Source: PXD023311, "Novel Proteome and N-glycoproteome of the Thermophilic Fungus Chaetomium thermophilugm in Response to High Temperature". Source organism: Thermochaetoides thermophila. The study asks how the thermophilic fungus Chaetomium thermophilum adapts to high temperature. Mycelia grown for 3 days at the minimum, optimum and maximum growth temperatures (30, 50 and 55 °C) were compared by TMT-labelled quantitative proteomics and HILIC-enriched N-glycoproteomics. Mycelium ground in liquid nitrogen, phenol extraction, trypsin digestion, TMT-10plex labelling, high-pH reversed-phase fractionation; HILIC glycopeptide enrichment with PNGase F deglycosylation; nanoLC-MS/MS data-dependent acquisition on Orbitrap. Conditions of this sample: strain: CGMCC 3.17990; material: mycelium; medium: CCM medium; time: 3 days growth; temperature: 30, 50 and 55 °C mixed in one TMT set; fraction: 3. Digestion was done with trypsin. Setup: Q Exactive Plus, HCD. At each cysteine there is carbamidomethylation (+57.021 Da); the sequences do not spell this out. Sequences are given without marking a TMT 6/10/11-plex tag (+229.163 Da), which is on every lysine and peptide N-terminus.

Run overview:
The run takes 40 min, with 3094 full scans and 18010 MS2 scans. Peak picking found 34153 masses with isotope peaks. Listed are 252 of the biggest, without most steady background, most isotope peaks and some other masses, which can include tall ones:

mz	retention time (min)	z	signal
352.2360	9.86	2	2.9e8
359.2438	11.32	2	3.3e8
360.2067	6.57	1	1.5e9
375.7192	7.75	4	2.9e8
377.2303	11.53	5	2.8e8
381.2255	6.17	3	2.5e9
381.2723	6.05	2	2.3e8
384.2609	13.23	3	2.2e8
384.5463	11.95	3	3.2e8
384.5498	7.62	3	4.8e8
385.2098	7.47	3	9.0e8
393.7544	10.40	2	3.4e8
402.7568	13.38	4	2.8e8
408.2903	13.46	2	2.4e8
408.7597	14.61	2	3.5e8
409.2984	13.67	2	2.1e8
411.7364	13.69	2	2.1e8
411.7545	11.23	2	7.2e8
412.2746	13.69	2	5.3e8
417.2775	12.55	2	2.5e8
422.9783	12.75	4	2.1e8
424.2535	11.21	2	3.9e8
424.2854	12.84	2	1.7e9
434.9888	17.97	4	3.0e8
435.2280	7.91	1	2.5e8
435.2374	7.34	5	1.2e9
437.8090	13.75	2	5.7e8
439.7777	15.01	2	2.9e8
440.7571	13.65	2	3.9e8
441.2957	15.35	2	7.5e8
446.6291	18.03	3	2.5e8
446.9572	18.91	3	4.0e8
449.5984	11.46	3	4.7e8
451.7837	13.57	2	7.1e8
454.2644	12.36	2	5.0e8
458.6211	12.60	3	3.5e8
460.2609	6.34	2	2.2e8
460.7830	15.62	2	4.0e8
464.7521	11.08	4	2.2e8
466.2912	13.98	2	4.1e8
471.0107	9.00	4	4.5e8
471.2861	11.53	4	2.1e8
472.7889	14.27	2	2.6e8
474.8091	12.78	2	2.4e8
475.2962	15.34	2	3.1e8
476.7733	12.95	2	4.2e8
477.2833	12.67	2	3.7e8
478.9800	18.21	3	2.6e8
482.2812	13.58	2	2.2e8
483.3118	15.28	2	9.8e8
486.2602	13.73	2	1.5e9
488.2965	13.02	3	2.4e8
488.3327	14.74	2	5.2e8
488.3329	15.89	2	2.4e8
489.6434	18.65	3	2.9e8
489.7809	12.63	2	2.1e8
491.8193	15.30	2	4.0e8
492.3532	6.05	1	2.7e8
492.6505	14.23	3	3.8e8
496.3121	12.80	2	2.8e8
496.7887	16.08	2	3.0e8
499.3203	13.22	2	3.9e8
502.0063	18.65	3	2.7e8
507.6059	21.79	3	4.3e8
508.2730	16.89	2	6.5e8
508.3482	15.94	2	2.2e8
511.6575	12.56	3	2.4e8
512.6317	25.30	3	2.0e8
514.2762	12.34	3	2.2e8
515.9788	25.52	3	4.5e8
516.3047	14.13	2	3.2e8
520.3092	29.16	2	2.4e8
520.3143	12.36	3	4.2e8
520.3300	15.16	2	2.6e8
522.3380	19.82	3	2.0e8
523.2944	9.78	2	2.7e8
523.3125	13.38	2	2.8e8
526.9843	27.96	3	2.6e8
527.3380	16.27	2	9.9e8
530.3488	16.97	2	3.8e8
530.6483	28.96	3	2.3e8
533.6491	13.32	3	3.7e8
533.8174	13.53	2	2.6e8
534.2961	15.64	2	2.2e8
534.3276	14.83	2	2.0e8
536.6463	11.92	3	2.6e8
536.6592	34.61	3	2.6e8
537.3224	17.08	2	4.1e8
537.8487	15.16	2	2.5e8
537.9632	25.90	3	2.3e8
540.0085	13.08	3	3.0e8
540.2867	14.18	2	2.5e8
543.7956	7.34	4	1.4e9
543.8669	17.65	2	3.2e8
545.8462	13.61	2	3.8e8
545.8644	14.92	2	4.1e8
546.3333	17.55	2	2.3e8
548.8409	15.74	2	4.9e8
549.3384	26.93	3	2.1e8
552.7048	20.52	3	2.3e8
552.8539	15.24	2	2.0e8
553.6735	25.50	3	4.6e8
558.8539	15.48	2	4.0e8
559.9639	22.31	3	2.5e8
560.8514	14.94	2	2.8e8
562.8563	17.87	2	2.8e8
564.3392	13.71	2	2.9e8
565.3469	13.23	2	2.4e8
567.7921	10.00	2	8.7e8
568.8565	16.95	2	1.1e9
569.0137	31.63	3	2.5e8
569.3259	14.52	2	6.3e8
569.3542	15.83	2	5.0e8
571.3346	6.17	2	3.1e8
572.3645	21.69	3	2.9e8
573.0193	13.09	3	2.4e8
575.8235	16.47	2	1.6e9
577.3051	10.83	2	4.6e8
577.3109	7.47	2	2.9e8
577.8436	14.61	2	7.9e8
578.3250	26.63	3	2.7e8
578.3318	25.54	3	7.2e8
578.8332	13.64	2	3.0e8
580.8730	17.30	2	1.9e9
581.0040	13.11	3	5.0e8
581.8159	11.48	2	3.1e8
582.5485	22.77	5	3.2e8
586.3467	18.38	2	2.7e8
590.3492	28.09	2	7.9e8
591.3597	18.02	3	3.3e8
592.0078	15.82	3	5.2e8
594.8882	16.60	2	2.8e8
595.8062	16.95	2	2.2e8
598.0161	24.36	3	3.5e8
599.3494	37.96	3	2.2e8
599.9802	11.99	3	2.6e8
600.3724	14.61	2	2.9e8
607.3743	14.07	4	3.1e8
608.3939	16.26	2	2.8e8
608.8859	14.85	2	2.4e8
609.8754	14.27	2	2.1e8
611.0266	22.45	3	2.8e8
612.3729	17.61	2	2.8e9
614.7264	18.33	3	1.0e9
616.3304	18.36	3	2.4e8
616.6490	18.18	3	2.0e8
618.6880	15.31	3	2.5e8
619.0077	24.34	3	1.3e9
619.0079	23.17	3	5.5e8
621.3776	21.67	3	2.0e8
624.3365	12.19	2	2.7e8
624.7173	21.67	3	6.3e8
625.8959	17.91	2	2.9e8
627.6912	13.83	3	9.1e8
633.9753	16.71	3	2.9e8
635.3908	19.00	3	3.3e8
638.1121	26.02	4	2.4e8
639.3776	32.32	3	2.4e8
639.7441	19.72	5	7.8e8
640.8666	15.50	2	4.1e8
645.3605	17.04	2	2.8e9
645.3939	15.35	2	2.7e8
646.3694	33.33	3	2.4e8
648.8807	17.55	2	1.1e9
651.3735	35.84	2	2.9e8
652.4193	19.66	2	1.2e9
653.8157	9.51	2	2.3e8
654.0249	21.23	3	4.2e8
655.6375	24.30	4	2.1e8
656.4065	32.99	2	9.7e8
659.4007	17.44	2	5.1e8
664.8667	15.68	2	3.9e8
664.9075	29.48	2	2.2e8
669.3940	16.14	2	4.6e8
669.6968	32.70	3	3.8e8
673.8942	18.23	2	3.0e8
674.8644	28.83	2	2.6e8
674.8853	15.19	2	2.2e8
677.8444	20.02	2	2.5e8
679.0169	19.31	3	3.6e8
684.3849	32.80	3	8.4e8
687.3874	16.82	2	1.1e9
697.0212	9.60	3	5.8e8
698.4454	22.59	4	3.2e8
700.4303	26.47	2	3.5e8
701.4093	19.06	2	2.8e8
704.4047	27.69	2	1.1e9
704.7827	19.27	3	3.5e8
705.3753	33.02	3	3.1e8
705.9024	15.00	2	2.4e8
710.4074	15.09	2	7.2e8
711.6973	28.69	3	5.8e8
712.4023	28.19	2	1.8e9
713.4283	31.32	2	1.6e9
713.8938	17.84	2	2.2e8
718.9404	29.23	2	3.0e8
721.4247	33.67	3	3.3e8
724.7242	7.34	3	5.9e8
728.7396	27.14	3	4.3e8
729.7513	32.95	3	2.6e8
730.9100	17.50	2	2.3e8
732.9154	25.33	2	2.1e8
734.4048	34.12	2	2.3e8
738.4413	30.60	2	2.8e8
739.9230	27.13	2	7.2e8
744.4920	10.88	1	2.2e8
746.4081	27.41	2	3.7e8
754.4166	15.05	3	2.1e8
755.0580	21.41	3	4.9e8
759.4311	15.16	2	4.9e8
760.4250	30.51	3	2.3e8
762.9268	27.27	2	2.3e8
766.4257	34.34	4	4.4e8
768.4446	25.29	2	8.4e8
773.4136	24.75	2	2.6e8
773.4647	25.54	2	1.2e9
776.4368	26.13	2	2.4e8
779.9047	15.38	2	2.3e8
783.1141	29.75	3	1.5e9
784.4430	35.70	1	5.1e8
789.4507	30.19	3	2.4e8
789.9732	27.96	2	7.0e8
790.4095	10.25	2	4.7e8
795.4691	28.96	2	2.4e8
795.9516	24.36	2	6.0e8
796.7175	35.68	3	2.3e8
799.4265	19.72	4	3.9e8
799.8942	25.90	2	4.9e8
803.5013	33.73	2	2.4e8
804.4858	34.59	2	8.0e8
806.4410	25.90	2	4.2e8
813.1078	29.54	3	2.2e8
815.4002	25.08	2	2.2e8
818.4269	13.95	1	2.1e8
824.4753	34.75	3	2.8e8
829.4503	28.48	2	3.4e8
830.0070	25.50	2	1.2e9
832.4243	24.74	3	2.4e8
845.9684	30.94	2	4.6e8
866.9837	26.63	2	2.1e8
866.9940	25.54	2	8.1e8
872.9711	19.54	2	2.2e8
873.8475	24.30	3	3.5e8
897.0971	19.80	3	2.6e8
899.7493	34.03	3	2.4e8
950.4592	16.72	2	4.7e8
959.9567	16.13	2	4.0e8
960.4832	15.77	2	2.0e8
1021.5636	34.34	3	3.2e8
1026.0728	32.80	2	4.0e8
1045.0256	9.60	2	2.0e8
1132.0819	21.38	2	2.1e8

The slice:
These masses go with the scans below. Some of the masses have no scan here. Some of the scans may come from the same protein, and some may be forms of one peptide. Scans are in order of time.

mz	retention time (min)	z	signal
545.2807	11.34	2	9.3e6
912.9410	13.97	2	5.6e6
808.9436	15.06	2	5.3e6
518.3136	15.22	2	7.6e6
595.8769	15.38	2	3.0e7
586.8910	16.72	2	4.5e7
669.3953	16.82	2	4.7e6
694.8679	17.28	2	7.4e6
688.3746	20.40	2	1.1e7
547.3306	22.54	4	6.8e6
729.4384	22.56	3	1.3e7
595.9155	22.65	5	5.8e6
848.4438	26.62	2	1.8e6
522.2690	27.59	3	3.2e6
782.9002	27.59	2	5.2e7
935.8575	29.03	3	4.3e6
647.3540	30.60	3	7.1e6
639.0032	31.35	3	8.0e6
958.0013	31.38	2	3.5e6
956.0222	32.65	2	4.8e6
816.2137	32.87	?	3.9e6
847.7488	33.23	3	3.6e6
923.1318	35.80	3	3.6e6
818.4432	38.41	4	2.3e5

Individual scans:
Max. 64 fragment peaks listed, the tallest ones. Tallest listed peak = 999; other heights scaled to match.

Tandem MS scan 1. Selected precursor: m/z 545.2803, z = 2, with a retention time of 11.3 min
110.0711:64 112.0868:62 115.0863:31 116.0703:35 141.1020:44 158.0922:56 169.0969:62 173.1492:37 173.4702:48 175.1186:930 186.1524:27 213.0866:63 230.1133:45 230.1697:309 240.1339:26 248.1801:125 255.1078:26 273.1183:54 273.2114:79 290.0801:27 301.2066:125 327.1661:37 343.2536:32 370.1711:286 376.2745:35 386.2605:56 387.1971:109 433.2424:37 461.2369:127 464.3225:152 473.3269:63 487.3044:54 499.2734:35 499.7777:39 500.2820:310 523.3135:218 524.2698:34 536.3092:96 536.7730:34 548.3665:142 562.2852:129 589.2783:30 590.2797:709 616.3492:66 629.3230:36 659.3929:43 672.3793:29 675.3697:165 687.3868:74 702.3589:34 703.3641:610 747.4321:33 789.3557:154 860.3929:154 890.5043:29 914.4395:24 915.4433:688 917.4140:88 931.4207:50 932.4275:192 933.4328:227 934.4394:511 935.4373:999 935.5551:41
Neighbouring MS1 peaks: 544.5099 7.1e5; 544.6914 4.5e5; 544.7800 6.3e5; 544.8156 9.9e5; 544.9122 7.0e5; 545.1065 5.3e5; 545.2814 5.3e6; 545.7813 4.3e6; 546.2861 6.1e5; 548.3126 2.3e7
Fragment assignments: 175.1186 -> y1, 387.1971 -> y3, 500.2820 -> y4, 629.3230 -> y5, 789.3557 -> y6, 301.2066 -> b1, 461.2369 -> b2, 590.2797 -> b3, 703.3641 -> b4, 915.4433 -> b6, 158.0922 -> y1-NH3, 273.1183 -> y2-NH3, 370.1711 -> y3-NH3, 273.2114 -> a1, 433.2424 -> a2, 562.2852 -> a3, 675.3697 -> a4, 536.7730 -> prec-NH3 2+, 213.0866 -> int PD, 290.0801 -> int CE, 112.0868 -> imm. R-NH3, 230.1697 -> tag ion
Matches:
* ACELPDR, confident, 99%
Protein: Mannan endo-1,6-alpha-mannosidase (CTHT_0000200, G0RXS3, Chaetomium thermophilum)

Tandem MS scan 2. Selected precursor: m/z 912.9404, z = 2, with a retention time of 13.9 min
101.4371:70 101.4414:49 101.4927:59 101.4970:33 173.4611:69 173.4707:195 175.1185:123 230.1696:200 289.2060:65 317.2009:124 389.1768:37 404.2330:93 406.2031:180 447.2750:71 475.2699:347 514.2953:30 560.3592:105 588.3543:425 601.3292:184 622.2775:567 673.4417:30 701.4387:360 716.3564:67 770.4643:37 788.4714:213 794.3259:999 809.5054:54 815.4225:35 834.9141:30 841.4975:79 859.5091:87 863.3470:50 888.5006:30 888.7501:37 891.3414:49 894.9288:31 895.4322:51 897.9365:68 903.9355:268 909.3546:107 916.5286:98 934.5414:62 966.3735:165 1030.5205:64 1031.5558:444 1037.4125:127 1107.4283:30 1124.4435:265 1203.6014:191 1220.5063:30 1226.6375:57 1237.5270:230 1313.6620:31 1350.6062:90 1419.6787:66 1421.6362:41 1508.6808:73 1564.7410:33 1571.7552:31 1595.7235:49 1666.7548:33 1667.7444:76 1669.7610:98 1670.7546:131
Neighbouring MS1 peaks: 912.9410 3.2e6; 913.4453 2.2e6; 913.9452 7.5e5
Fragment assignments: 175.1185 -> y1, 406.2031 -> y4, 622.2775 -> y6, 794.3259 -> y8, 909.3546 -> y9, 966.3735 -> y10, 1037.4125 -> y11, 1124.4435 -> y12, 1237.5270 -> y13, 1350.6062 -> y14, 1421.6362 -> y15, 1508.6808 -> y16, 317.2009 -> b1, 404.2330 -> b2, 475.2699 -> b3, 588.3543 -> b4, 701.4387 -> b5, 788.4714 -> b6, 859.5091 -> b7, 916.5286 -> b8, 1031.5558 -> b9, 1203.6014 -> b11, 1419.6787 -> b13, 389.1768 -> y4-NH3, 891.3414 -> y9-H2O, 1220.5063 -> y13-NH3, 770.4643 -> b6-H2O, 841.4975 -> b7-H2O, 289.2060 -> a1, 447.2750 -> a3, 560.3592 -> a4, 673.4417 -> a5, 903.9355 -> prec-H2O 2+, 230.1696 -> tag ion
Matches:
* SSAILSAGN[Deamidated]GDSESGSR, confident, 99%
Protein: Serine/threonine-protein phosphatase (CTHT_0053250, G0SDW6, Chaetomium thermophilum)

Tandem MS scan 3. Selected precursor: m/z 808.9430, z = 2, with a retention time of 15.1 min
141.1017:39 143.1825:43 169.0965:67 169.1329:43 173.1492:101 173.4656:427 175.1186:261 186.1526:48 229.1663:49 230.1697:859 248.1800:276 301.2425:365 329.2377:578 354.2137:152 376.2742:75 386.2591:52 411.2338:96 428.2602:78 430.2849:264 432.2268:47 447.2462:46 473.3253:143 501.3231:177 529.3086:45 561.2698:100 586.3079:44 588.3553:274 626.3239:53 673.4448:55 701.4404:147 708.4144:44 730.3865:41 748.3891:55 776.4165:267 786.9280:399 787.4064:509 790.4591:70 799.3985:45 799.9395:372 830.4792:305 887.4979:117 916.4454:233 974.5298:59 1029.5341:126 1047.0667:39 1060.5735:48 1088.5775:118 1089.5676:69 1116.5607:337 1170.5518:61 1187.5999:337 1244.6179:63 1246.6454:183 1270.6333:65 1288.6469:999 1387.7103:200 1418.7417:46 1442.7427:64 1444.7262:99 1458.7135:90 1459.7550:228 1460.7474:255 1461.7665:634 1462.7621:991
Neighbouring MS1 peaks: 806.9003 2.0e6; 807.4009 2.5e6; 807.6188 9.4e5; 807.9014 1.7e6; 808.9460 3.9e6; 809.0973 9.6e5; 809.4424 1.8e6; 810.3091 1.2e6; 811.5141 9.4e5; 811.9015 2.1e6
Fragment assignments: 175.1186 -> y1, 428.2602 -> y4, 529.3086 -> y5, 730.3865 -> y7, 787.4064 -> y8, 916.4454 -> y9, 1029.5341 -> y10, 1116.5607 -> y11, 1187.5999 -> y12, 1288.6469 -> y13, 329.2377 -> b1, 430.2849 -> b2, 501.3231 -> b3, 588.3553 -> b4, 701.4404 -> b5, 830.4792 -> b6, 887.4979 -> b7, 974.5298 -> b8, 1088.5775 -> b9, 1246.6454 -> b11, 354.2137 -> y3-NH3, 411.2338 -> y4-NH3, 626.3239 -> y6-NH3, 1270.6333 -> y13-H2O, 301.2425 -> a1, 473.3253 -> a3, 673.4448 -> a5, 799.9395 -> prec-H2O 2+, 230.1697 -> tag ion
Matches:
* VTASIEGSNTGPVR, confident, 99%
Protein: Beta-mannosidase B (CTHT_0073870, G0SHY9, Chaetomium thermophilum)

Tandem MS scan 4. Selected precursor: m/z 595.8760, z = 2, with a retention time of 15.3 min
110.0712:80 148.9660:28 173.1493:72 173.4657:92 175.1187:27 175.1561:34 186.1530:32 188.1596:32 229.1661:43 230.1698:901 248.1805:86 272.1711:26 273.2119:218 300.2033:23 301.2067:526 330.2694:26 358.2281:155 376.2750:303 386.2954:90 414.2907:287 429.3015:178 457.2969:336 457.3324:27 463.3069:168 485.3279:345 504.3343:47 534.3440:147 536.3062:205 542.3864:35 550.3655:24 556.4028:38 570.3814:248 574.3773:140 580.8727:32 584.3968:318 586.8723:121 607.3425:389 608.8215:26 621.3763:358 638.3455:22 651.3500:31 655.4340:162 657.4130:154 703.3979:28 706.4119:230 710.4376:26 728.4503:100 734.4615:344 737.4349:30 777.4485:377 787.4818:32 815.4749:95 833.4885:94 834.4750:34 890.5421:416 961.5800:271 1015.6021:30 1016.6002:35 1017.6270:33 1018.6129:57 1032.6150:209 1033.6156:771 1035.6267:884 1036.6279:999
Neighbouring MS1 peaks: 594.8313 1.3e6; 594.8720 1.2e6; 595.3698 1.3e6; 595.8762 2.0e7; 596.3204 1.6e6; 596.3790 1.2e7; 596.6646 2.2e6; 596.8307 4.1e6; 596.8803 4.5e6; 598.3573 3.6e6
Fragment assignments: 376.2750 -> y1, 463.3069 -> y2, 534.3440 -> y3, 621.3763 -> y4, 734.4615 -> y5, 890.5421 -> y7, 301.2067 -> b1, 358.2281 -> b2, 457.2969 -> b3, 570.3814 -> b4, 657.4130 -> b5, 728.4503 -> b6, 815.4749 -> b7, 710.4376 -> b6-H2O, 273.2119 -> a1, 429.3015 -> a3, 542.3864 -> a4, 787.4818 -> a7, 586.8723 -> prec-H2O 2+, 230.1698 -> tag ion
Matches:
* AGVLSASK, confident, 99%
Protein: Ca3427-like PBP 2 domain-containing protein (CTHT_0050400, G0SD13, Chaetomium thermophilum)

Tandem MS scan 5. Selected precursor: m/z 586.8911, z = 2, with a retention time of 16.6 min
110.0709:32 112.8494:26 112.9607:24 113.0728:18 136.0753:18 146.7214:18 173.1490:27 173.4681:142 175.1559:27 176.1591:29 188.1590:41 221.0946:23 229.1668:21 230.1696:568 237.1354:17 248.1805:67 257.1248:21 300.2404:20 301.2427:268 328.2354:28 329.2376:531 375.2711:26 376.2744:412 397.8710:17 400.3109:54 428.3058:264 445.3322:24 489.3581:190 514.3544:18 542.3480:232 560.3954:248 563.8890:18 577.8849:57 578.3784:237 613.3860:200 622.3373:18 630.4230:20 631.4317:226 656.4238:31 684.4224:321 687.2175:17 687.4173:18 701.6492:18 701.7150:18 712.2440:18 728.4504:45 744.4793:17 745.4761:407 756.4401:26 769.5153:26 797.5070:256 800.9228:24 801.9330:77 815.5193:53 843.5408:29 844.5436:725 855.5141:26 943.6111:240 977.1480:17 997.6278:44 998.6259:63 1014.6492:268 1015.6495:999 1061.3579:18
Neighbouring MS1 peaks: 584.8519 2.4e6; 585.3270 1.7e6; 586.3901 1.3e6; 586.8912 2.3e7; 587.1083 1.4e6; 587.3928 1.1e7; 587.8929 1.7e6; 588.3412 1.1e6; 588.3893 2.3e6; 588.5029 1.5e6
Fragment assignments: 376.2744 -> y1, 489.3581 -> y2, 560.3954 -> y3, 631.4317 -> y4, 745.4761 -> y5, 844.5436 -> y6, 329.2376 -> b1, 428.3058 -> b2, 542.3480 -> b3, 613.3860 -> b4, 684.4224 -> b5, 797.5070 -> b6, 728.4504 -> y5-NH3, 301.2427 -> a1, 400.3109 -> a2, 514.3544 -> a3, 656.4238 -> a5, 769.5153 -> a6, 577.8849 -> prec-H2O 2+, 578.3784 -> prec-NH3 2+, 257.1248 -> int NAA, 230.1696 -> tag ion
Matches:
* VVNAAIK, probable, 85%
* VVNAALK, unlikely, 15%
Leucine and isoleucine cannot be told apart here.
Protein: Mannan endo-1,4-beta-mannosidase A (CTHT_0000550, G0RYT9, Chaetomium thermophilum)

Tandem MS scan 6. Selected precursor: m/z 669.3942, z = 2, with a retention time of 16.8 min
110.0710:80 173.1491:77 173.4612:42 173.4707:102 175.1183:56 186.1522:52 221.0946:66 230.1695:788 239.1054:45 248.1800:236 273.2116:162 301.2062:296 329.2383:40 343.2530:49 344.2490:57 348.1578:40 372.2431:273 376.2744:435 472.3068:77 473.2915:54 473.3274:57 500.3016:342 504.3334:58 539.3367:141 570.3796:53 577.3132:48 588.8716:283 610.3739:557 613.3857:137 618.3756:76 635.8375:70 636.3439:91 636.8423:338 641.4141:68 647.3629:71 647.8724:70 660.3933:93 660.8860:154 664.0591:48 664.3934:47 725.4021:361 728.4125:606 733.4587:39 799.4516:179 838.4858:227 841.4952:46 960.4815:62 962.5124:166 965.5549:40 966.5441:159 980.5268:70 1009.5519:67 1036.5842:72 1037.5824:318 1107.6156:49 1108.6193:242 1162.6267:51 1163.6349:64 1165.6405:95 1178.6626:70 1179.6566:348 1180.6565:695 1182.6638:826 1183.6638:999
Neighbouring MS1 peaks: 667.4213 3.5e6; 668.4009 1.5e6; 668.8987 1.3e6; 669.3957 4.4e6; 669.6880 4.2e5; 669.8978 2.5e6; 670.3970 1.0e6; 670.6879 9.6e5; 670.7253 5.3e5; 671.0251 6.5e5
Fragment assignments: 376.2744 -> y1, 610.3739 -> y3, 725.4021 -> y4, 966.5441 -> y7, 1037.5824 -> y8, 301.2062 -> b1, 372.2431 -> b2, 613.3857 -> b5, 728.4125 -> b6, 962.5124 -> b8, 273.2116 -> a1, 344.2490 -> a2, 660.3933 -> prec-H2O 2+, 660.8860 -> prec-NH3 2+, 230.1695 -> tag ion
Matches:
* AAAVADYAK, likely, 65%
* AAAVAYDAK, unlikely, 10%
These differ by one swap of neighbours.

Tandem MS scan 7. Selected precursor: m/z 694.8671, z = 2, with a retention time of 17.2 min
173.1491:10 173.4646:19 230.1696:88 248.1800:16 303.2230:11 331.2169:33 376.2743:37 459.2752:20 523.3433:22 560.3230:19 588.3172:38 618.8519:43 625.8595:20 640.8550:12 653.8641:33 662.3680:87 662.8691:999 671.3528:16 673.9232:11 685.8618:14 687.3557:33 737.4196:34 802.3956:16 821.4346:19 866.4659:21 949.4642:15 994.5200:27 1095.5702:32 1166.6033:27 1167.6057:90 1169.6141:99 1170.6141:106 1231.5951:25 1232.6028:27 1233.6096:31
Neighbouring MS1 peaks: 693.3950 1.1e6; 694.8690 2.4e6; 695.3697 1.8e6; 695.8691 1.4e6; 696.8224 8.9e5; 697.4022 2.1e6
Fragment assignments: 376.2743 -> y1, 523.3433 -> y2, 331.2169 -> b1, 459.2752 -> b2, 588.3172 -> b3, 737.4196 -> y4-CH4SO, 866.4659 -> y5-CH4SO, 994.5200 -> y6-CH4SO, 671.3528 -> b4-CH4SO, 802.3956 -> b5-CH4SO, 949.4642 -> b6-CH4SO, 303.2230 -> a1, 560.3230 -> a3, 662.8691 -> prec-CH4SO 2+, 685.8618 -> prec-H2O 2+, 230.1696 -> tag ion
Matches:
* TQEM[Oxidation]MFK, possible, 45%
* TQEMM[Oxidation]FK, possible, 45%
Localization is not certain.
Protein: Dihydrolipoamide acetyltransferase component of pyruvate dehydrogenase complex (CTHT_0009610, G0S0D3, Chaetomium thermophilum)

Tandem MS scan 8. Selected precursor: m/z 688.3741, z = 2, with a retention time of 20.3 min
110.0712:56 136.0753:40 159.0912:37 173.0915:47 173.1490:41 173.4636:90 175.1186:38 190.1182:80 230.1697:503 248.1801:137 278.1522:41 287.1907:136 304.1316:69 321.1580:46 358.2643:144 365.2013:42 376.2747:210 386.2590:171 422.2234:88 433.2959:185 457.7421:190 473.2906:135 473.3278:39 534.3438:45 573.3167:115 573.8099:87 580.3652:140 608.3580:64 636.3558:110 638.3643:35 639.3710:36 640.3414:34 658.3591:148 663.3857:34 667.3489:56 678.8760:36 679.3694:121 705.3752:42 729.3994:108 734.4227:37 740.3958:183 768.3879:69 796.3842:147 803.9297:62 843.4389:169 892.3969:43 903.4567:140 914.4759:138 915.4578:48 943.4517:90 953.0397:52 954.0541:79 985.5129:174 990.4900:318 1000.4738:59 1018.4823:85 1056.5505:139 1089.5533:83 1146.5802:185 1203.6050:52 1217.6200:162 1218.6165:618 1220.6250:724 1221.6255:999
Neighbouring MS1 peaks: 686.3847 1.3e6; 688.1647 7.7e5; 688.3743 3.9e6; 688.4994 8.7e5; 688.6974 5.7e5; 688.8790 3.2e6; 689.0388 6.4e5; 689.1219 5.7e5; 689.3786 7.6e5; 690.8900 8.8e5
Fragment assignments: 376.2747 -> y1, 433.2959 -> y2, 580.3652 -> y3, 740.3958 -> y4, 903.4567 -> y5, 990.4900 -> y6, 1089.5533 -> y7, 287.1907 -> b1, 386.2590 -> b2, 473.2906 -> b3, 636.3558 -> b4, 796.3842 -> b5, 943.4517 -> b6, 1000.4738 -> b7, 358.2643 -> a2, 608.3580 -> a4, 768.3879 -> a5, 915.4578 -> a6, 679.3694 -> prec-H2O 2+, 136.0753 -> imm. Y, 230.1697 -> tag ion
Matches:
* GVSYCFGK, confident, 99%
Protein: Serine/threonine-protein phosphatase (CTHT_0053250, G0SDW6, Chaetomium thermophilum)

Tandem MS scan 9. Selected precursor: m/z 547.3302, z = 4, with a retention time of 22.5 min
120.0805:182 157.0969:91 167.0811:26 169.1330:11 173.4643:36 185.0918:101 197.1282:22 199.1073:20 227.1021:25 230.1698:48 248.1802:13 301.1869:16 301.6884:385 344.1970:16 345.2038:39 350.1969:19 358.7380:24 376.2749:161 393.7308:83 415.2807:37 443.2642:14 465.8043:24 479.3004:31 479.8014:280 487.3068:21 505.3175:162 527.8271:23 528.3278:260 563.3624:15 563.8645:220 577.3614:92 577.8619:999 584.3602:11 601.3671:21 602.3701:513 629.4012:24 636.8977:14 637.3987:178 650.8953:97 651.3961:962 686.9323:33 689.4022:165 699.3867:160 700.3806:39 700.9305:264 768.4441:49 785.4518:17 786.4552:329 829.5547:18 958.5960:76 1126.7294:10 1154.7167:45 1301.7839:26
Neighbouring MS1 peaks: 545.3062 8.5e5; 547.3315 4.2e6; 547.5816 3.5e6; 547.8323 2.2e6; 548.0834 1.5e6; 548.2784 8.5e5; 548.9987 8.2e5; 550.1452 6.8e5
Fragment assignments: 376.2749 -> y1, 505.3175 -> y2, 602.3701 -> y3, 301.6884 -> y3 2+, 689.4022 -> y4, 345.2038 -> y4 2+, 786.4552 -> y5, 393.7308 -> y5 2+, 443.2642 -> y6 2+, 358.7380 -> b2 2+, 829.5547 -> b3, 415.2807 -> b3 2+, 958.5960 -> b4, 479.8014 -> b4 2+, 528.3278 -> b5 2+, 1154.7167 -> b6, 577.8619 -> b6 2+, 1301.7839 -> b7, 651.3961 -> b7 2+, 700.9305 -> b8 2+, 487.3068 -> y2-H2O, 584.3602 -> y3-H2O, 768.4441 -> y5-H2O, 1126.7294 -> a6, 157.0969 -> int PS-CO, 167.0811 -> int PS-H2O, 169.1330 -> int PV-CO, 185.0918 -> int PS, 197.1282 -> int PV, 199.1073 -> int EP-CO, 227.1021 -> int EP, 344.1970 -> int PVF, 120.0805 -> imm. F, 230.1698 -> tag ion
Matches:
* KEIEPVFVPSPEK, confident, 99%
Protein: Protein kinase domain-containing protein (CTHT_0041300, G0SA79, Chaetomium thermophilum)

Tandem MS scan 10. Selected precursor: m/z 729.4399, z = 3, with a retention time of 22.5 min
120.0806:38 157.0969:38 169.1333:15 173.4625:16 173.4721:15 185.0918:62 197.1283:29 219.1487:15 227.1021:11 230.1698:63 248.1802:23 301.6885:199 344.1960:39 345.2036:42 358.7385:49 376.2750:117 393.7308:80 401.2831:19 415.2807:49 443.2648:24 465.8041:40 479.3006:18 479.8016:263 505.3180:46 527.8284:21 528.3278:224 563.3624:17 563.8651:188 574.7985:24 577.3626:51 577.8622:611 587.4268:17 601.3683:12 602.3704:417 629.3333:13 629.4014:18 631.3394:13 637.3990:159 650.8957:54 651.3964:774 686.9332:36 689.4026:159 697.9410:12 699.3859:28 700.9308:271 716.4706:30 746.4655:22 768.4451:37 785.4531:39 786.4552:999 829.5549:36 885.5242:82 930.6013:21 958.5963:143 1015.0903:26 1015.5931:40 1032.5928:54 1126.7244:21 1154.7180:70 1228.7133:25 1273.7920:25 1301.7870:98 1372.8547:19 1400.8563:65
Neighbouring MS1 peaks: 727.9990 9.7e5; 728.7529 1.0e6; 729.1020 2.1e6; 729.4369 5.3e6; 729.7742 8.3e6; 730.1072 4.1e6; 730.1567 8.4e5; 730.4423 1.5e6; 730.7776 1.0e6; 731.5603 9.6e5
The same neutral mass as scan 9, in a different charge state and at about the same time. Shared peaks include that scan's y2, y3, y3 2+, y4, y4 2+, y5, y5 2+ and y6 2+.
Fragment assignments: 376.2750 -> y1, 505.3180 -> y2, 602.3704 -> y3, 301.6885 -> y3 2+, 689.4026 -> y4, 345.2036 -> y4 2+, 786.4552 -> y5, 393.7308 -> y5 2+, 885.5242 -> y6, 443.2648 -> y6 2+, 1032.5928 -> y7, 1228.7133 -> y9, 587.4268 -> b1, 716.4706 -> b2, 358.7385 -> b2 2+, 829.5549 -> b3, 415.2807 -> b3 2+, 958.5963 -> b4, 479.8016 -> b4 2+, 528.3278 -> b5 2+, 1154.7180 -> b6, 577.8622 -> b6 2+, 1301.7870 -> b7, 651.3964 -> b7 2+, 1400.8563 -> b8, 700.9308 -> b8 2+, 768.4451 -> y5-H2O, 930.6013 -> a4, 1126.7244 -> a6, 1273.7920 -> a7, 1372.8547 -> a8, 157.0969 -> int PS-CO, 169.1333 -> int PV-CO, 185.0918 -> int PS, 197.1283 -> int PV, 227.1021 -> int EP, 344.1960 -> int PVF, 120.0806 -> imm. F, 230.1698 -> tag ion
Matches:
* KEIEPVFVPSPEK, confident, 99%
Protein: Protein kinase domain-containing protein (CTHT_0041300, G0SA79, Chaetomium thermophilum)

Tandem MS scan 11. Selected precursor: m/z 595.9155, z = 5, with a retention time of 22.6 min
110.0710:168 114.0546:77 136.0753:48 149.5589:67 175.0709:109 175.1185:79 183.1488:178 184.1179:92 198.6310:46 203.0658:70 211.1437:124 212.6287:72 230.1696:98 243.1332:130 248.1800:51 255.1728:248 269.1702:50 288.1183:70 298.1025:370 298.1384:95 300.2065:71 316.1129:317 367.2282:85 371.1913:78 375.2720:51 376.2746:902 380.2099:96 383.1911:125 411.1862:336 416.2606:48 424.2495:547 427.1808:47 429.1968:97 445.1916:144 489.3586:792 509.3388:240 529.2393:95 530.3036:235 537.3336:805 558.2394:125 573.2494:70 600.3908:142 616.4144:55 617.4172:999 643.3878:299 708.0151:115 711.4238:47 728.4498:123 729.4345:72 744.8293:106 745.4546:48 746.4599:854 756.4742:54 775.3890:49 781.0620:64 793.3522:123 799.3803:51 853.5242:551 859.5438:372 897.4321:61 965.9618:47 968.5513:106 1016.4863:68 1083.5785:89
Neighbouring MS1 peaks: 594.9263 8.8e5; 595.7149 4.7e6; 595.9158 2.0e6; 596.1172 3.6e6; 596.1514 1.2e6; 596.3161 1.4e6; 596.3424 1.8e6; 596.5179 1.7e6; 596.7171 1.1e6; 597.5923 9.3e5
Fragment assignments: 175.1185 -> y1, 416.2606 -> y3, 530.3036 -> y4, 643.3878 -> y5, 756.4742 -> y6, 853.5242 -> y7, 968.5513 -> y8, 1083.5785 -> y9, 897.4321 -> y15 2+, 965.9618 -> y16 2+, 1016.4863 -> y17 2+, 781.0620 -> y20 3+, 367.2282 -> b1, 184.1179 -> b1 2+, 424.2495 -> b2, 212.6287 -> b2 2+, 537.3336 -> b3, 269.1702 -> b3 2+, 708.0151 -> b17 3+, 509.3388 -> a3, 110.0710 -> imm. H, 230.1696 -> tag ion
Matches:
* HGLPPIVTHNMVNDHDDPILNQIR as its M+1 isotope, confident, 99%
Protein: Glycogen [starch] synthase (CTHT_0028430, G0S7Q3, Chaetomium thermophilum)

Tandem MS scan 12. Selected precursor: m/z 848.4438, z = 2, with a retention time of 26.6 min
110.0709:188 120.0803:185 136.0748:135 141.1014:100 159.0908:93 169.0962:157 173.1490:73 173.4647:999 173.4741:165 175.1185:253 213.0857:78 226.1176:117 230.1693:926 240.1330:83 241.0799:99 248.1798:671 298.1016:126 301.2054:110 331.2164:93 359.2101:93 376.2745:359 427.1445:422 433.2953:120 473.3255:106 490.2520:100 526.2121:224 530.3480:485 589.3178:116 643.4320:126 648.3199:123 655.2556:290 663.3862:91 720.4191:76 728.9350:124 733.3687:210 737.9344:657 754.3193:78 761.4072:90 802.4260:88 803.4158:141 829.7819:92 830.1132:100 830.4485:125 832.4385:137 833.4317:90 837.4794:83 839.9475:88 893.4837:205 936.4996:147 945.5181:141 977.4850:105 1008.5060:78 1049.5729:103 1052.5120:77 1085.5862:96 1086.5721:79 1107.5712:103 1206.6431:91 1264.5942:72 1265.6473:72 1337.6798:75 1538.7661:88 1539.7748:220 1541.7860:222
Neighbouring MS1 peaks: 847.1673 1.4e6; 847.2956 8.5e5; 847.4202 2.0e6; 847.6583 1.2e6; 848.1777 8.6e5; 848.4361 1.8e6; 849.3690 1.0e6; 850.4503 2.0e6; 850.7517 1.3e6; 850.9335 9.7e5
Fragment assignments: 175.1185 -> y1, 893.4837 -> y8, 1008.5060 -> y9, 1107.5712 -> y10, 1206.6431 -> y11, 1337.6798 -> y12, 359.2101 -> b1, 490.2520 -> b2, 589.3178 -> b3, 803.4158 -> b5, 1086.5721 -> b8-H2O, 331.2164 -> a1, 120.0803 -> imm. F, 230.1693 -> tag ion
Matches:
* EMVVDSTLQFAAR, probable, 90%
Protein: Ribosome biogenesis protein RLP24 (CTHT_0039400, G0S497, Chaetomium thermophilum)

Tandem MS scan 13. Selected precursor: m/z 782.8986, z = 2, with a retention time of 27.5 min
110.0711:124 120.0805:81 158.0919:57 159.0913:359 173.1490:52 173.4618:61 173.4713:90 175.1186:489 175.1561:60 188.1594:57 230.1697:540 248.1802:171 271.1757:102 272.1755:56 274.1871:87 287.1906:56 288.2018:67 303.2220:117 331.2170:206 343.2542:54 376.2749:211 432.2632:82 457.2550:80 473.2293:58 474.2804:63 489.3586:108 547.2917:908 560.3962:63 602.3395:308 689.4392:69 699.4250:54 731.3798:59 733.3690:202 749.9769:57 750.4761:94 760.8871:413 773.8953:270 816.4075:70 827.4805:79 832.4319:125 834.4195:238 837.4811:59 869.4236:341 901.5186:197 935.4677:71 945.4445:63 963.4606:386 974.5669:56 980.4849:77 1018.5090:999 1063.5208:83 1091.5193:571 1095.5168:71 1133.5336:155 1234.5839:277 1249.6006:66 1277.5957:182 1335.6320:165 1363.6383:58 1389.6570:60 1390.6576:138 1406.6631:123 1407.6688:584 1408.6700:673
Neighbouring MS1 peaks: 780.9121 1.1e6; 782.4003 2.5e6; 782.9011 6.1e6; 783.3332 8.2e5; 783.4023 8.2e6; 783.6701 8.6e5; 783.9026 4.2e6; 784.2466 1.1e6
Fragment assignments: 175.1186 -> y1, 288.2018 -> y2, 474.2804 -> y3, 602.3395 -> y4, 731.3798 -> y5, 832.4319 -> y6, 1018.5090 -> y7, 1133.5336 -> y8, 1234.5839 -> y9, 331.2170 -> b1, 432.2632 -> b2, 547.2917 -> b3, 733.3690 -> b4, 834.4195 -> b5, 963.4606 -> b6, 1091.5193 -> b7, 1277.5957 -> b8, 158.0919 -> y1-NH3, 271.1757 -> y2-NH3, 457.2550 -> y3-NH3, 816.4075 -> b5-H2O, 945.4445 -> b6-H2O, 303.2220 -> a1, 935.4677 -> a6, 1063.5208 -> a7, 1249.6006 -> a8, 773.8953 -> prec-H2O 2+, 159.0913 -> imm. W, 230.1697 -> tag ion
Matches:
* TTDWTEQWIR, confident, 99%
Protein: Mannan endo-1,4-beta-mannosidase A (CTHT_0000550, G0RYT9, Chaetomium thermophilum)

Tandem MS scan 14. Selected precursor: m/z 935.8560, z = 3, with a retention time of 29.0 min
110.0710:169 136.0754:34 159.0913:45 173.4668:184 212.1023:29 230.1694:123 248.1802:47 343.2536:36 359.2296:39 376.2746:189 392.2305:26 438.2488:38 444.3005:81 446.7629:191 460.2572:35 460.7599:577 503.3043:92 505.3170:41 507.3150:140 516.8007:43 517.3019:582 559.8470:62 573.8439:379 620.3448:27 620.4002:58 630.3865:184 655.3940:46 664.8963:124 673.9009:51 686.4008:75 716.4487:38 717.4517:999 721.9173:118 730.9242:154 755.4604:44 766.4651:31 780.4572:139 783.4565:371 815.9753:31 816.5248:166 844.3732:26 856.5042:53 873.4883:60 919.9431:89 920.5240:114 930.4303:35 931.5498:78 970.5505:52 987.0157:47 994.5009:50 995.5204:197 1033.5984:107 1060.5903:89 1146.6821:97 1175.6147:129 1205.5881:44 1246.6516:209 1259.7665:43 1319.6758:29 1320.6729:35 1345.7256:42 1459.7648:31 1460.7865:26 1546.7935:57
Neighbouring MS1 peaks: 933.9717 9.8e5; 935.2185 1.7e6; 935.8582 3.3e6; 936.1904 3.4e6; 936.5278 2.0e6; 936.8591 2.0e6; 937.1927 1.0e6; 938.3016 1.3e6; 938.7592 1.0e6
Fragment assignments: 376.2746 -> y1, 507.3150 -> y2, 620.4002 -> y3, 717.4517 -> y4, 359.2296 -> y4 2+, 816.5248 -> y5, 931.5498 -> y6, 1060.5903 -> y7, 1175.6147 -> y8, 1246.6516 -> y9, 1345.7256 -> y10, 1459.7648 -> y11, 1546.7935 -> y12, 343.2536 -> b1, 444.3005 -> b2, 655.3940 -> b4, 783.4565 -> b5, 460.7599 -> b6 2+, 1033.5984 -> b7, 517.3019 -> b7 2+, 1146.6821 -> b8, 573.8439 -> b8 2+, 1259.7665 -> b9, 630.3865 -> b9 2+, 673.9009 -> b10 2+, 730.9242 -> b11 2+, 780.4572 -> b12 2+, 815.9753 -> b13 2+, 873.4883 -> b14 2+, 995.5204 -> b16 2+, 664.8963 -> b10-H2O 2+, 721.9173 -> b11-H2O 2+, 987.0157 -> b16-NH3 2+, 755.4604 -> a5, 212.1023 -> int PN, 110.0710 -> imm. H, 230.1694 -> tag ion
Matches:
* LTPNQHLILSNVADEDVPLMK, confident, 99%
Protein: Sulfite reductase [NADPH] subunit beta (CTHT_0039450, G0S4A2, Chaetomium thermophilum)

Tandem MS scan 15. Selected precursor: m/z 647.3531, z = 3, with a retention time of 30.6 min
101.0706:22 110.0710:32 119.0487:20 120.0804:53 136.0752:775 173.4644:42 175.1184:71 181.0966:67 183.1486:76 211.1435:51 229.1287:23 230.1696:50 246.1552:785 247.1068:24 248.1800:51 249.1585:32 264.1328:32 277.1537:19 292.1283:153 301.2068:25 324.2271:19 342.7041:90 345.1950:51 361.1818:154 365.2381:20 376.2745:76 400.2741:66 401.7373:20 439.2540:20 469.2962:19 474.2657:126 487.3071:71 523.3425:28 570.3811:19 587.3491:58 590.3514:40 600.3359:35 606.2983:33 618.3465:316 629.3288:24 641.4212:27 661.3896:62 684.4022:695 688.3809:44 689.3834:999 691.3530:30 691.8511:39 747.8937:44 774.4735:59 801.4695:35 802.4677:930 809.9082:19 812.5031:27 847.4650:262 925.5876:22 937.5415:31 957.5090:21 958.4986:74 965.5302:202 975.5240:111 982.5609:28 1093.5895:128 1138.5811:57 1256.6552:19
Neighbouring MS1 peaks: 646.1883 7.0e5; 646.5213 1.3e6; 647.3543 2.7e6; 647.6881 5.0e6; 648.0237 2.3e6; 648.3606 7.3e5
Fragment assignments: 175.1184 -> y1, 246.1552 -> y2, 361.1818 -> y3, 181.0966 -> y3 2+, 474.2657 -> y4, 587.3491 -> y5, 684.4022 -> y6, 342.7041 -> y6 2+, 847.4650 -> y7, 975.5240 -> y8, 1138.5811 -> y9, 301.2068 -> b1, 400.2741 -> b2, 487.3071 -> b3, 618.3465 -> b4, 689.3834 -> b5, 802.4677 -> b6, 965.5302 -> b7, 1093.5895 -> b8, 1256.6552 -> b9, 229.1287 -> y2-NH3, 958.4986 -> y8-NH3, 469.2962 -> b3-H2O, 600.3359 -> b4-H2O, 590.3514 -> a4, 661.3896 -> a5, 774.4735 -> a6, 937.5415 -> a7, 183.1486 -> int PI-CO, 211.1435 -> int PI, 249.1585 -> int LY-CO, 264.1328 -> int YQ-CO, 277.1537 -> int LY, 292.1283 -> int YQ, 324.2271 -> int PIL, 439.2540 -> int PILN[Deamidated], 101.0706 -> imm. Q, 136.0752 -> imm. Y, 230.1696 -> tag ion
Matches:
* AVSMALYQYPILN[Deamidated]AR, confident, 99%
Protein: Dihydrolipoamide acetyltransferase component of pyruvate dehydrogenase complex (CTHT_0009610, G0S0D3, Chaetomium thermophilum)

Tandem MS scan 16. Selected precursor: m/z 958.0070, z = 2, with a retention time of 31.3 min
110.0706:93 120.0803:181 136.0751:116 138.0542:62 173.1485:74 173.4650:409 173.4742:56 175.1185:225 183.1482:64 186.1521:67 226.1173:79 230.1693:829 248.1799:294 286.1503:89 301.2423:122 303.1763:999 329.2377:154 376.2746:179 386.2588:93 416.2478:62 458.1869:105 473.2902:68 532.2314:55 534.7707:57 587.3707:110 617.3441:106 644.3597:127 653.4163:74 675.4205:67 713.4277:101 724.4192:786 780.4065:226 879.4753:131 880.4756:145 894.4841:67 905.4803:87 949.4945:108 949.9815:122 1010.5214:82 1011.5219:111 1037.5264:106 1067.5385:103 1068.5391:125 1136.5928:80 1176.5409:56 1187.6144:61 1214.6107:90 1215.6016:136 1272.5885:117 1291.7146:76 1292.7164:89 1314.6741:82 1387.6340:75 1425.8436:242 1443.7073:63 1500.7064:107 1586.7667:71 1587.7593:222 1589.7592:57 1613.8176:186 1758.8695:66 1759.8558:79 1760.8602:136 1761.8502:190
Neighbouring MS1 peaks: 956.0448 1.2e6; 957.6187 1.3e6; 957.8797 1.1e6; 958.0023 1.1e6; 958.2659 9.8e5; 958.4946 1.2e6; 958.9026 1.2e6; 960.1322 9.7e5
Fragment assignments: 175.1185 -> y1, 303.1763 -> y2, 905.4803 -> y8, 1586.7667 -> y15, 329.2377 -> b1, 386.2588 -> b2, 473.2902 -> b3, 617.3441 -> b5, 780.4065 -> b6, 879.4753 -> b7, 1010.5214 -> b8, 1067.5385 -> b9, 1214.6107 -> b10, 286.1503 -> y2-NH3, 301.2423 -> a1, 949.4945 -> prec-NH3 2+, 120.0803 -> imm. F, 136.0751 -> imm. Y, 230.1693 -> tag ion, 880.4756 -> b7 iso1, 1068.5391 -> b9 iso1
Matches:
* VGSGSYVMGFVLADQR, probable, 90%
Protein: Ca3427-like PBP 2 domain-containing protein (CTHT_0050400, G0SD13, Chaetomium thermophilum)

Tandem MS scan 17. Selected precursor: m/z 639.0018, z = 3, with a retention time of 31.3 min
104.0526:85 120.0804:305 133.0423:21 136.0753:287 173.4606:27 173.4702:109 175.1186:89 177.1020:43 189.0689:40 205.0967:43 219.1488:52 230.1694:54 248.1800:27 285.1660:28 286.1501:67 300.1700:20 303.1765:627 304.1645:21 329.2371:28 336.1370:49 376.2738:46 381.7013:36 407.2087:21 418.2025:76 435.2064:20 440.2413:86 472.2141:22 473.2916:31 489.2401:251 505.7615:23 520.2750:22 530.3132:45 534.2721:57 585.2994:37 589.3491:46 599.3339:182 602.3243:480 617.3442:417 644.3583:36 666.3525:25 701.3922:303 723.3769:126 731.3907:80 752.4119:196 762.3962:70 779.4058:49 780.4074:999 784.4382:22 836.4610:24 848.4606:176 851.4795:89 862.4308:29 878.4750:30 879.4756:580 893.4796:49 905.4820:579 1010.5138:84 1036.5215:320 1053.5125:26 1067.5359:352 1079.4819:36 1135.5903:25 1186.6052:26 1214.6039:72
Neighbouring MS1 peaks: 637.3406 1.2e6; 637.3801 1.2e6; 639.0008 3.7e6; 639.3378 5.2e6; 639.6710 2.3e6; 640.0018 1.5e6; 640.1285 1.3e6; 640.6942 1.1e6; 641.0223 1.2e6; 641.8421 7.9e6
The same neutral mass as scan 16, at another charge and at about the same time. The peaks in common include scan 16's b6, b7, b8, b9, b10, y1, y2 and y8.
Fragment assignments: 175.1186 -> y1, 303.1765 -> y2, 418.2025 -> y3, 489.2401 -> y4, 602.3243 -> y5, 701.3922 -> y6, 848.4606 -> y7, 905.4820 -> y8, 1036.5215 -> y9, 1135.5903 -> y10, 329.2371 -> b1, 473.2916 -> b3, 530.3132 -> b4, 617.3442 -> b5, 780.4074 -> b6, 879.4756 -> b7, 1010.5138 -> b8, 1067.5359 -> b9, 1214.6039 -> b10, 285.1660 -> y2-H2O, 286.1501 -> y2-NH3, 472.2141 -> y4-NH3, 585.2994 -> y5-NH3, 599.3339 -> b5-H2O, 762.3962 -> b6-H2O, 589.3491 -> a5, 752.4119 -> a6, 851.4795 -> a7, 1186.6052 -> a10, 177.1020 -> int GF-CO, 189.0689 -> int MG, 205.0967 -> int GF, 304.1645 -> int GFV, 336.1370 -> int MGF, 435.2064 -> int VMGF, 104.0526 -> imm. M, 120.0804 -> imm. F, 136.0753 -> imm. Y, 230.1694 -> tag ion
Matches:
* VGSGSYVMGFVLADQR, confident, 99%
Protein: Ca3427-like PBP 2 domain-containing protein (CTHT_0050400, G0SD13, Chaetomium thermophilum)

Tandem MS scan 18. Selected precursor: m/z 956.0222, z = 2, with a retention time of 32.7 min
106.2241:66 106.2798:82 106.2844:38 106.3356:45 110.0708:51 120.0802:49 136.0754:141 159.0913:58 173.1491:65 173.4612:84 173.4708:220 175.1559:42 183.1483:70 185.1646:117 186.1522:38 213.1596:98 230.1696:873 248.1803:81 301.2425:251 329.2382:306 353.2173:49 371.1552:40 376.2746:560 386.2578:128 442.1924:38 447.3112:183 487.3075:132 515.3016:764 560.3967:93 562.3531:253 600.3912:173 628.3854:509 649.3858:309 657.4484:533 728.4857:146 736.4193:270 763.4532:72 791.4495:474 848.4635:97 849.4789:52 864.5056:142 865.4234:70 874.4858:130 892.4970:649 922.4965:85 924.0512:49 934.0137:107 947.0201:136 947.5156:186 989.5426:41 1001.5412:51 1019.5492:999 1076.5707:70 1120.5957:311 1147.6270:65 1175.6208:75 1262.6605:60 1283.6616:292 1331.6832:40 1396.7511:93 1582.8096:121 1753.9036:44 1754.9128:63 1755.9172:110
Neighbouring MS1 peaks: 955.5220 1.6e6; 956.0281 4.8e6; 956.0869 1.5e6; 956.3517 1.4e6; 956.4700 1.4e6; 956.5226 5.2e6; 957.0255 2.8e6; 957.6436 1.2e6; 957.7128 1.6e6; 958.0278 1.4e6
Fragment assignments: 376.2746 -> y1, 562.3531 -> y2, 649.3858 -> y3, 736.4193 -> y4, 922.4965 -> y5, 1019.5492 -> y6, 1120.5957 -> y7, 1283.6616 -> y8, 1396.7511 -> y9, 1582.8096 -> y11, 329.2382 -> b1, 386.2578 -> b2, 515.3016 -> b3, 628.3854 -> b4, 791.4495 -> b5, 892.4970 -> b6, 989.5426 -> b7, 1175.6208 -> b8, 1262.6605 -> b9, 1001.5412 -> y6-H2O, 874.4858 -> b6-H2O, 1331.6832 -> b10-H2O, 301.2425 -> a1, 487.3075 -> a3, 600.3912 -> a4, 763.4532 -> a5, 864.5056 -> a6, 1147.6270 -> a8, 947.0201 -> prec-H2O 2+, 947.5156 -> prec-NH3 2+, 136.0754 -> imm. Y, 159.0913 -> imm. W, 230.1696 -> tag ion
Matches:
* VGEIYTPWSSWK, confident, 99%
Protein: Ca3427-like PBP 2 domain-containing protein (CTHT_0050400, G0SD13, Chaetomium thermophilum)

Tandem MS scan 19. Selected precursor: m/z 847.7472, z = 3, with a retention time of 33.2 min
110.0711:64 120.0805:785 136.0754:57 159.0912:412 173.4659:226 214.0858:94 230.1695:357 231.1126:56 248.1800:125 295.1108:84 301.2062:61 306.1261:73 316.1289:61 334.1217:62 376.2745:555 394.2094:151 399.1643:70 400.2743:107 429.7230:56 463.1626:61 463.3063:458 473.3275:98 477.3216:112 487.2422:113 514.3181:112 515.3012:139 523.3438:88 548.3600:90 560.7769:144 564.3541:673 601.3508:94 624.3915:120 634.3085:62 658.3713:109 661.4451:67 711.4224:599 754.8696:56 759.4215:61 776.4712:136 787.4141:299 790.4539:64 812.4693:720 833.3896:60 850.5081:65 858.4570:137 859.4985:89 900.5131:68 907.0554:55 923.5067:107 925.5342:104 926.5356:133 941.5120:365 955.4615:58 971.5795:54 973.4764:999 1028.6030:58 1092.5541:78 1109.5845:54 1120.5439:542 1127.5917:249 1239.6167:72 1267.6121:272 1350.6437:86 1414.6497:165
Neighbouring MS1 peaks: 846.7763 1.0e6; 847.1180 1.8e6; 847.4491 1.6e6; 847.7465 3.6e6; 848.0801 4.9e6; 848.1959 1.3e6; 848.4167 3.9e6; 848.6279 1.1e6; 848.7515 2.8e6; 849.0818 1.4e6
Fragment assignments: 376.2745 -> y1, 463.3063 -> y2, 564.3541 -> y3, 711.4224 -> y4, 812.4693 -> y5, 941.5120 -> y6, 1127.5917 -> y7, 301.2062 -> b1, 400.2743 -> b2, 514.3181 -> b3, 601.3508 -> b4, 658.3713 -> b5, 787.4141 -> b6, 858.4570 -> b7, 973.4764 -> b8, 1120.5439 -> b9, 1267.6121 -> b10, 1414.6497 -> b11, 923.5067 -> y6-H2O, 1109.5845 -> y7-H2O, 833.3896 -> y11-H2O 2+, 955.4615 -> b8-H2O, 1350.6437 -> b11-CH4SO, 759.4215 -> a6, 1092.5541 -> a9, 1239.6167 -> a10, 295.1108 -> int FM[Oxidation], 306.1261 -> int M[Oxidation]W-CO, 316.1289 -> int WE, 334.1217 -> int M[Oxidation]W, 463.1626 -> int M[Oxidation]WE, 120.0805 -> imm. F, 159.0912 -> imm. W, 230.1695 -> tag ion
Matches:
* AVNSGEADFFM[Oxidation]WETFTSK, confident, 99%
Protein: Ca3427-like PBP 2 domain-containing protein (CTHT_0050400, G0SD13, Chaetomium thermophilum)

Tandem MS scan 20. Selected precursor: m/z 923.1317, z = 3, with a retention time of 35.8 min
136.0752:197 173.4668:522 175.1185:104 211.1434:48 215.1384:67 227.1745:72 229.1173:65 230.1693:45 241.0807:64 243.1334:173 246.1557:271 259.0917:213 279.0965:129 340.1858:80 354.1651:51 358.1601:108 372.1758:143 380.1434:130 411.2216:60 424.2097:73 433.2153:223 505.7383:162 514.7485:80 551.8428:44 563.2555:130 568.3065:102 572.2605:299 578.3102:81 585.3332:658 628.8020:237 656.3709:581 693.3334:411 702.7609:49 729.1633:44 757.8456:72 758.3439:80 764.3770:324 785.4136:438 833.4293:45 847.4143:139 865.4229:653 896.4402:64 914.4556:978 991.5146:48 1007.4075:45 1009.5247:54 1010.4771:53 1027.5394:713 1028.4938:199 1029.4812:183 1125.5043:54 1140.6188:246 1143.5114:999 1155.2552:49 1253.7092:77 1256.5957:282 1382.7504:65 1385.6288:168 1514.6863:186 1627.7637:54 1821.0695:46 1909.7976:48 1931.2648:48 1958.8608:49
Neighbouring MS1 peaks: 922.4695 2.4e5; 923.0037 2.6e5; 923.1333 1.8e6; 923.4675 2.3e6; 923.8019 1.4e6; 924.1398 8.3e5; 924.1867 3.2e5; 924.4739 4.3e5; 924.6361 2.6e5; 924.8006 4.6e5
Fragment assignments: 175.1185 -> y1, 246.1557 -> y2, 585.3332 -> y5, 656.3709 -> y6, 785.4136 -> y7, 914.4556 -> y8, 1027.5394 -> y9, 1140.6188 -> y10, 1253.7092 -> y11, 1382.7504 -> y12, 578.3102 -> b3, 693.3334 -> b4, 764.3770 -> b5, 865.4229 -> b6, 1028.4938 -> b7, 1143.5114 -> b8, 1256.5957 -> b9, 1385.6288 -> b10, 1514.6863 -> b11, 1627.7637 -> b12, 568.3065 -> y5-NH3, 896.4402 -> y8-H2O, 1009.5247 -> y9-H2O, 847.4143 -> b6-H2O, 1010.4771 -> b7-H2O, 1125.5043 -> b8-H2O, 211.1434 -> int PL, 215.1384 -> int LE-CO, 227.1745 -> int LL, 229.1173 -> int DL, 241.0807 -> int EE-H2O, 243.1334 -> int LE, 259.0917 -> int EE, 279.0965 -> int YD, 340.1858 -> int PLE, 354.1651 -> int LEE-H2O, 358.1601 -> int DLE, 372.1758 -> int LEE, 380.1434 -> int TYD, 411.2216 -> int EAPL, 136.0752 -> imm. Y, 230.1693 -> tag ion
Matches:
* SNFDATYDLEELLLEEAPLEAR, confident, 99%
Protein: Protein kinase domain-containing protein (CTHT_0041300, G0SA79, Chaetomium thermophilum)

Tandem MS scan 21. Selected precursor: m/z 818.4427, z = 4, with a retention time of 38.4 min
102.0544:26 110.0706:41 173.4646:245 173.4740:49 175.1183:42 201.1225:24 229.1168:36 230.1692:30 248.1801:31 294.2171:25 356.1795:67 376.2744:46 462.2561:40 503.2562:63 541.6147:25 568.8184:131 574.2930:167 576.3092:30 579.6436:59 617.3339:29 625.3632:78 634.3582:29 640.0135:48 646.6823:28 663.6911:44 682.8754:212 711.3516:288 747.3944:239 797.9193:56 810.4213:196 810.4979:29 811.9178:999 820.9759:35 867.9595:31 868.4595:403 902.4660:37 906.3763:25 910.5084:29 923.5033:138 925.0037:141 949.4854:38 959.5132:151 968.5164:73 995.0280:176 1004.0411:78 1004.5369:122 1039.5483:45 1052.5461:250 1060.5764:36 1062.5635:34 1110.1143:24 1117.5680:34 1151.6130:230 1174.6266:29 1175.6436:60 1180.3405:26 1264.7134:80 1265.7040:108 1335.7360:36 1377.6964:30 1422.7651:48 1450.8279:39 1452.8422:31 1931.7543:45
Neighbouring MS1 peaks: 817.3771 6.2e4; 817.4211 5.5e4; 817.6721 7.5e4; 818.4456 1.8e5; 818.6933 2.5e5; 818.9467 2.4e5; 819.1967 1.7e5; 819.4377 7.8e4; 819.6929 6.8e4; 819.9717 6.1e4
Fragment assignments: 175.1183 -> y1, 503.2562 -> y4, 574.2930 -> y5, 711.3516 -> y6, 356.1795 -> y6 2+, 810.4213 -> y7, 923.5033 -> y8, 462.2561 -> y8 2+, 1052.5461 -> y9, 1151.6130 -> y10, 576.3092 -> y10 2+, 1335.7360 -> y12, 1422.7651 -> y13, 294.2171 -> b1 2+, 568.8184 -> b6 2+, 625.3632 -> b7 2+, 682.8754 -> b8 2+, 747.3944 -> b9 2+, 811.9178 -> b10 2+, 868.4595 -> b11 2+, 925.0037 -> b12 2+, 968.5164 -> b13 2+, 1004.0411 -> b14 2+, 1060.5764 -> b15 2+, 1110.1143 -> b16 2+, 1174.6266 -> b17 2+, 959.5132 -> b13-H2O 2+, 995.0280 -> b14-H2O 2+, 201.1225 -> int LS, 229.1168 -> int DL, 102.0544 -> imm. E, 110.0706 -> imm. H, 230.1692 -> tag ion, 1004.5369 -> b14 2+ iso1
Matches:
* KFETGDLDEEILSAIVEIVHAAQER, confident, 99%
Protein: Pre-mRNA-splicing factor 18 (CTHT_0024370, G0S5D0, Chaetomium thermophilum)

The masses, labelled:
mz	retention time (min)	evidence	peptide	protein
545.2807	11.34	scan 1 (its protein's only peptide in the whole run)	ACELPDR	Mannan endo-1,6-alpha-mannosidase (G0RXS3) (rests on one peptide)
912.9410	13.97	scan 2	SSAILSAGN[Deamidated]GDSESGSR	Serine/threonine-protein phosphatase (G0SDW6)
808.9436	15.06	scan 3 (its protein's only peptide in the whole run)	VTASIEGSNTGPVR	Beta-mannosidase B (G0SHY9) (rests on one peptide)
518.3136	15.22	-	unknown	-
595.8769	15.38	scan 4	AGVLSASK	Ca3427-like PBP 2 domain-containing protein (G0SD13)
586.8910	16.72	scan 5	VVNAAIK	Mannan endo-1,4-beta-mannosidase A (G0RYT9)
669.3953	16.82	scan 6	AAAVADYAK (uncertain)	-
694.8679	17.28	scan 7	TQEM[Oxidation]MFK (site uncertain)	Dihydrolipoamide acetyltransferase component of pyruvate dehydrogenase complex (G0S0D3)
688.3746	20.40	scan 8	GVSYCFGK	Serine/threonine-protein phosphatase (G0SDW6)
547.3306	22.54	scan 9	KEIEPVFVPSPEK	Protein kinase domain-containing protein (G0SA79)
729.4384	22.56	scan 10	KEIEPVFVPSPEK	Protein kinase domain-containing protein (G0SA79)
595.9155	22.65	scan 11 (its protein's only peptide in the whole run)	HGLPPIVTHNMVNDHDDPILNQIR as its M+1 isotope	Glycogen [starch] synthase (G0S7Q3) (rests on one peptide)
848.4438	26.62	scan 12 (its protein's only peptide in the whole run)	EMVVDSTLQFAAR	Ribosome biogenesis protein RLP24 (G0S497) (rests on one peptide)
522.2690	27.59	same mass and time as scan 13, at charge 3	TTDWTEQWIR	Mannan endo-1,4-beta-mannosidase A (G0RYT9)
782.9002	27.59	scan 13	TTDWTEQWIR	Mannan endo-1,4-beta-mannosidase A (G0RYT9)
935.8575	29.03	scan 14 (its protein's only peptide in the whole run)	LTPNQHLILSNVADEDVPLMK	Sulfite reductase [NADPH] subunit beta (G0S4A2) (rests on one peptide)
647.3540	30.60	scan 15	AVSMALYQYPILN[Deamidated]AR	Dihydrolipoamide acetyltransferase component of pyruvate dehydrogenase complex (G0S0D3)
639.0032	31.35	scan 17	VGSGSYVMGFVLADQR	Ca3427-like PBP 2 domain-containing protein (G0SD13)
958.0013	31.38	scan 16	VGSGSYVMGFVLADQR	Ca3427-like PBP 2 domain-containing protein (G0SD13)
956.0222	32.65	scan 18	VGEIYTPWSSWK	Ca3427-like PBP 2 domain-containing protein (G0SD13)
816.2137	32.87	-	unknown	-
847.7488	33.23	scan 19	AVNSGEADFFM[Oxidation]WETFTSK	Ca3427-like PBP 2 domain-containing protein (G0SD13)
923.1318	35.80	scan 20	SNFDATYDLEELLLEEAPLEAR	Protein kinase domain-containing protein (G0SA79)
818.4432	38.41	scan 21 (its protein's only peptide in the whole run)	KFETGDLDEEILSAIVEIVHAAQER	Pre-mRNA-splicing factor 18 (G0S5D0) (rests on one peptide)

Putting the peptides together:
- Scans 2 and 8: 2 peptides of Serine/threonine-protein phosphatase (CTHT_0053250, G0SDW6, Chaetomium thermophilum). These scans cover residues 56-72 and 415-422 of its 524 residues.
- Scans 4, 16, 17, 18 and 19: 4 peptides of Ca3427-like PBP 2 domain-containing protein (CTHT_0050400, G0SD13, Chaetomium thermophilum). These scans cover residues 118-133, 160-177, 188-199 and 283-290 of its 302 residues.
- Scans 5 and 13: 2 peptides of Mannan endo-1,4-beta-mannosidase A (CTHT_0000550, G0RYT9, Chaetomium thermophilum). These scans cover residues 134-140 and 300-309 of its 413 residues.
- Scans 7 and 15: 2 peptides of Dihydrolipoamide acetyltransferase component of pyruvate dehydrogenase complex (CTHT_0009610, G0S0D3, Chaetomium thermophilum). These scans cover residues 274-280 and 335-349 of its 512 residues.
- Scans 9, 10 and 20: 2 peptides of Protein kinase domain-containing protein (CTHT_0041300, G0SA79, Chaetomium thermophilum). These scans cover residues 286-320 of its 582 residues.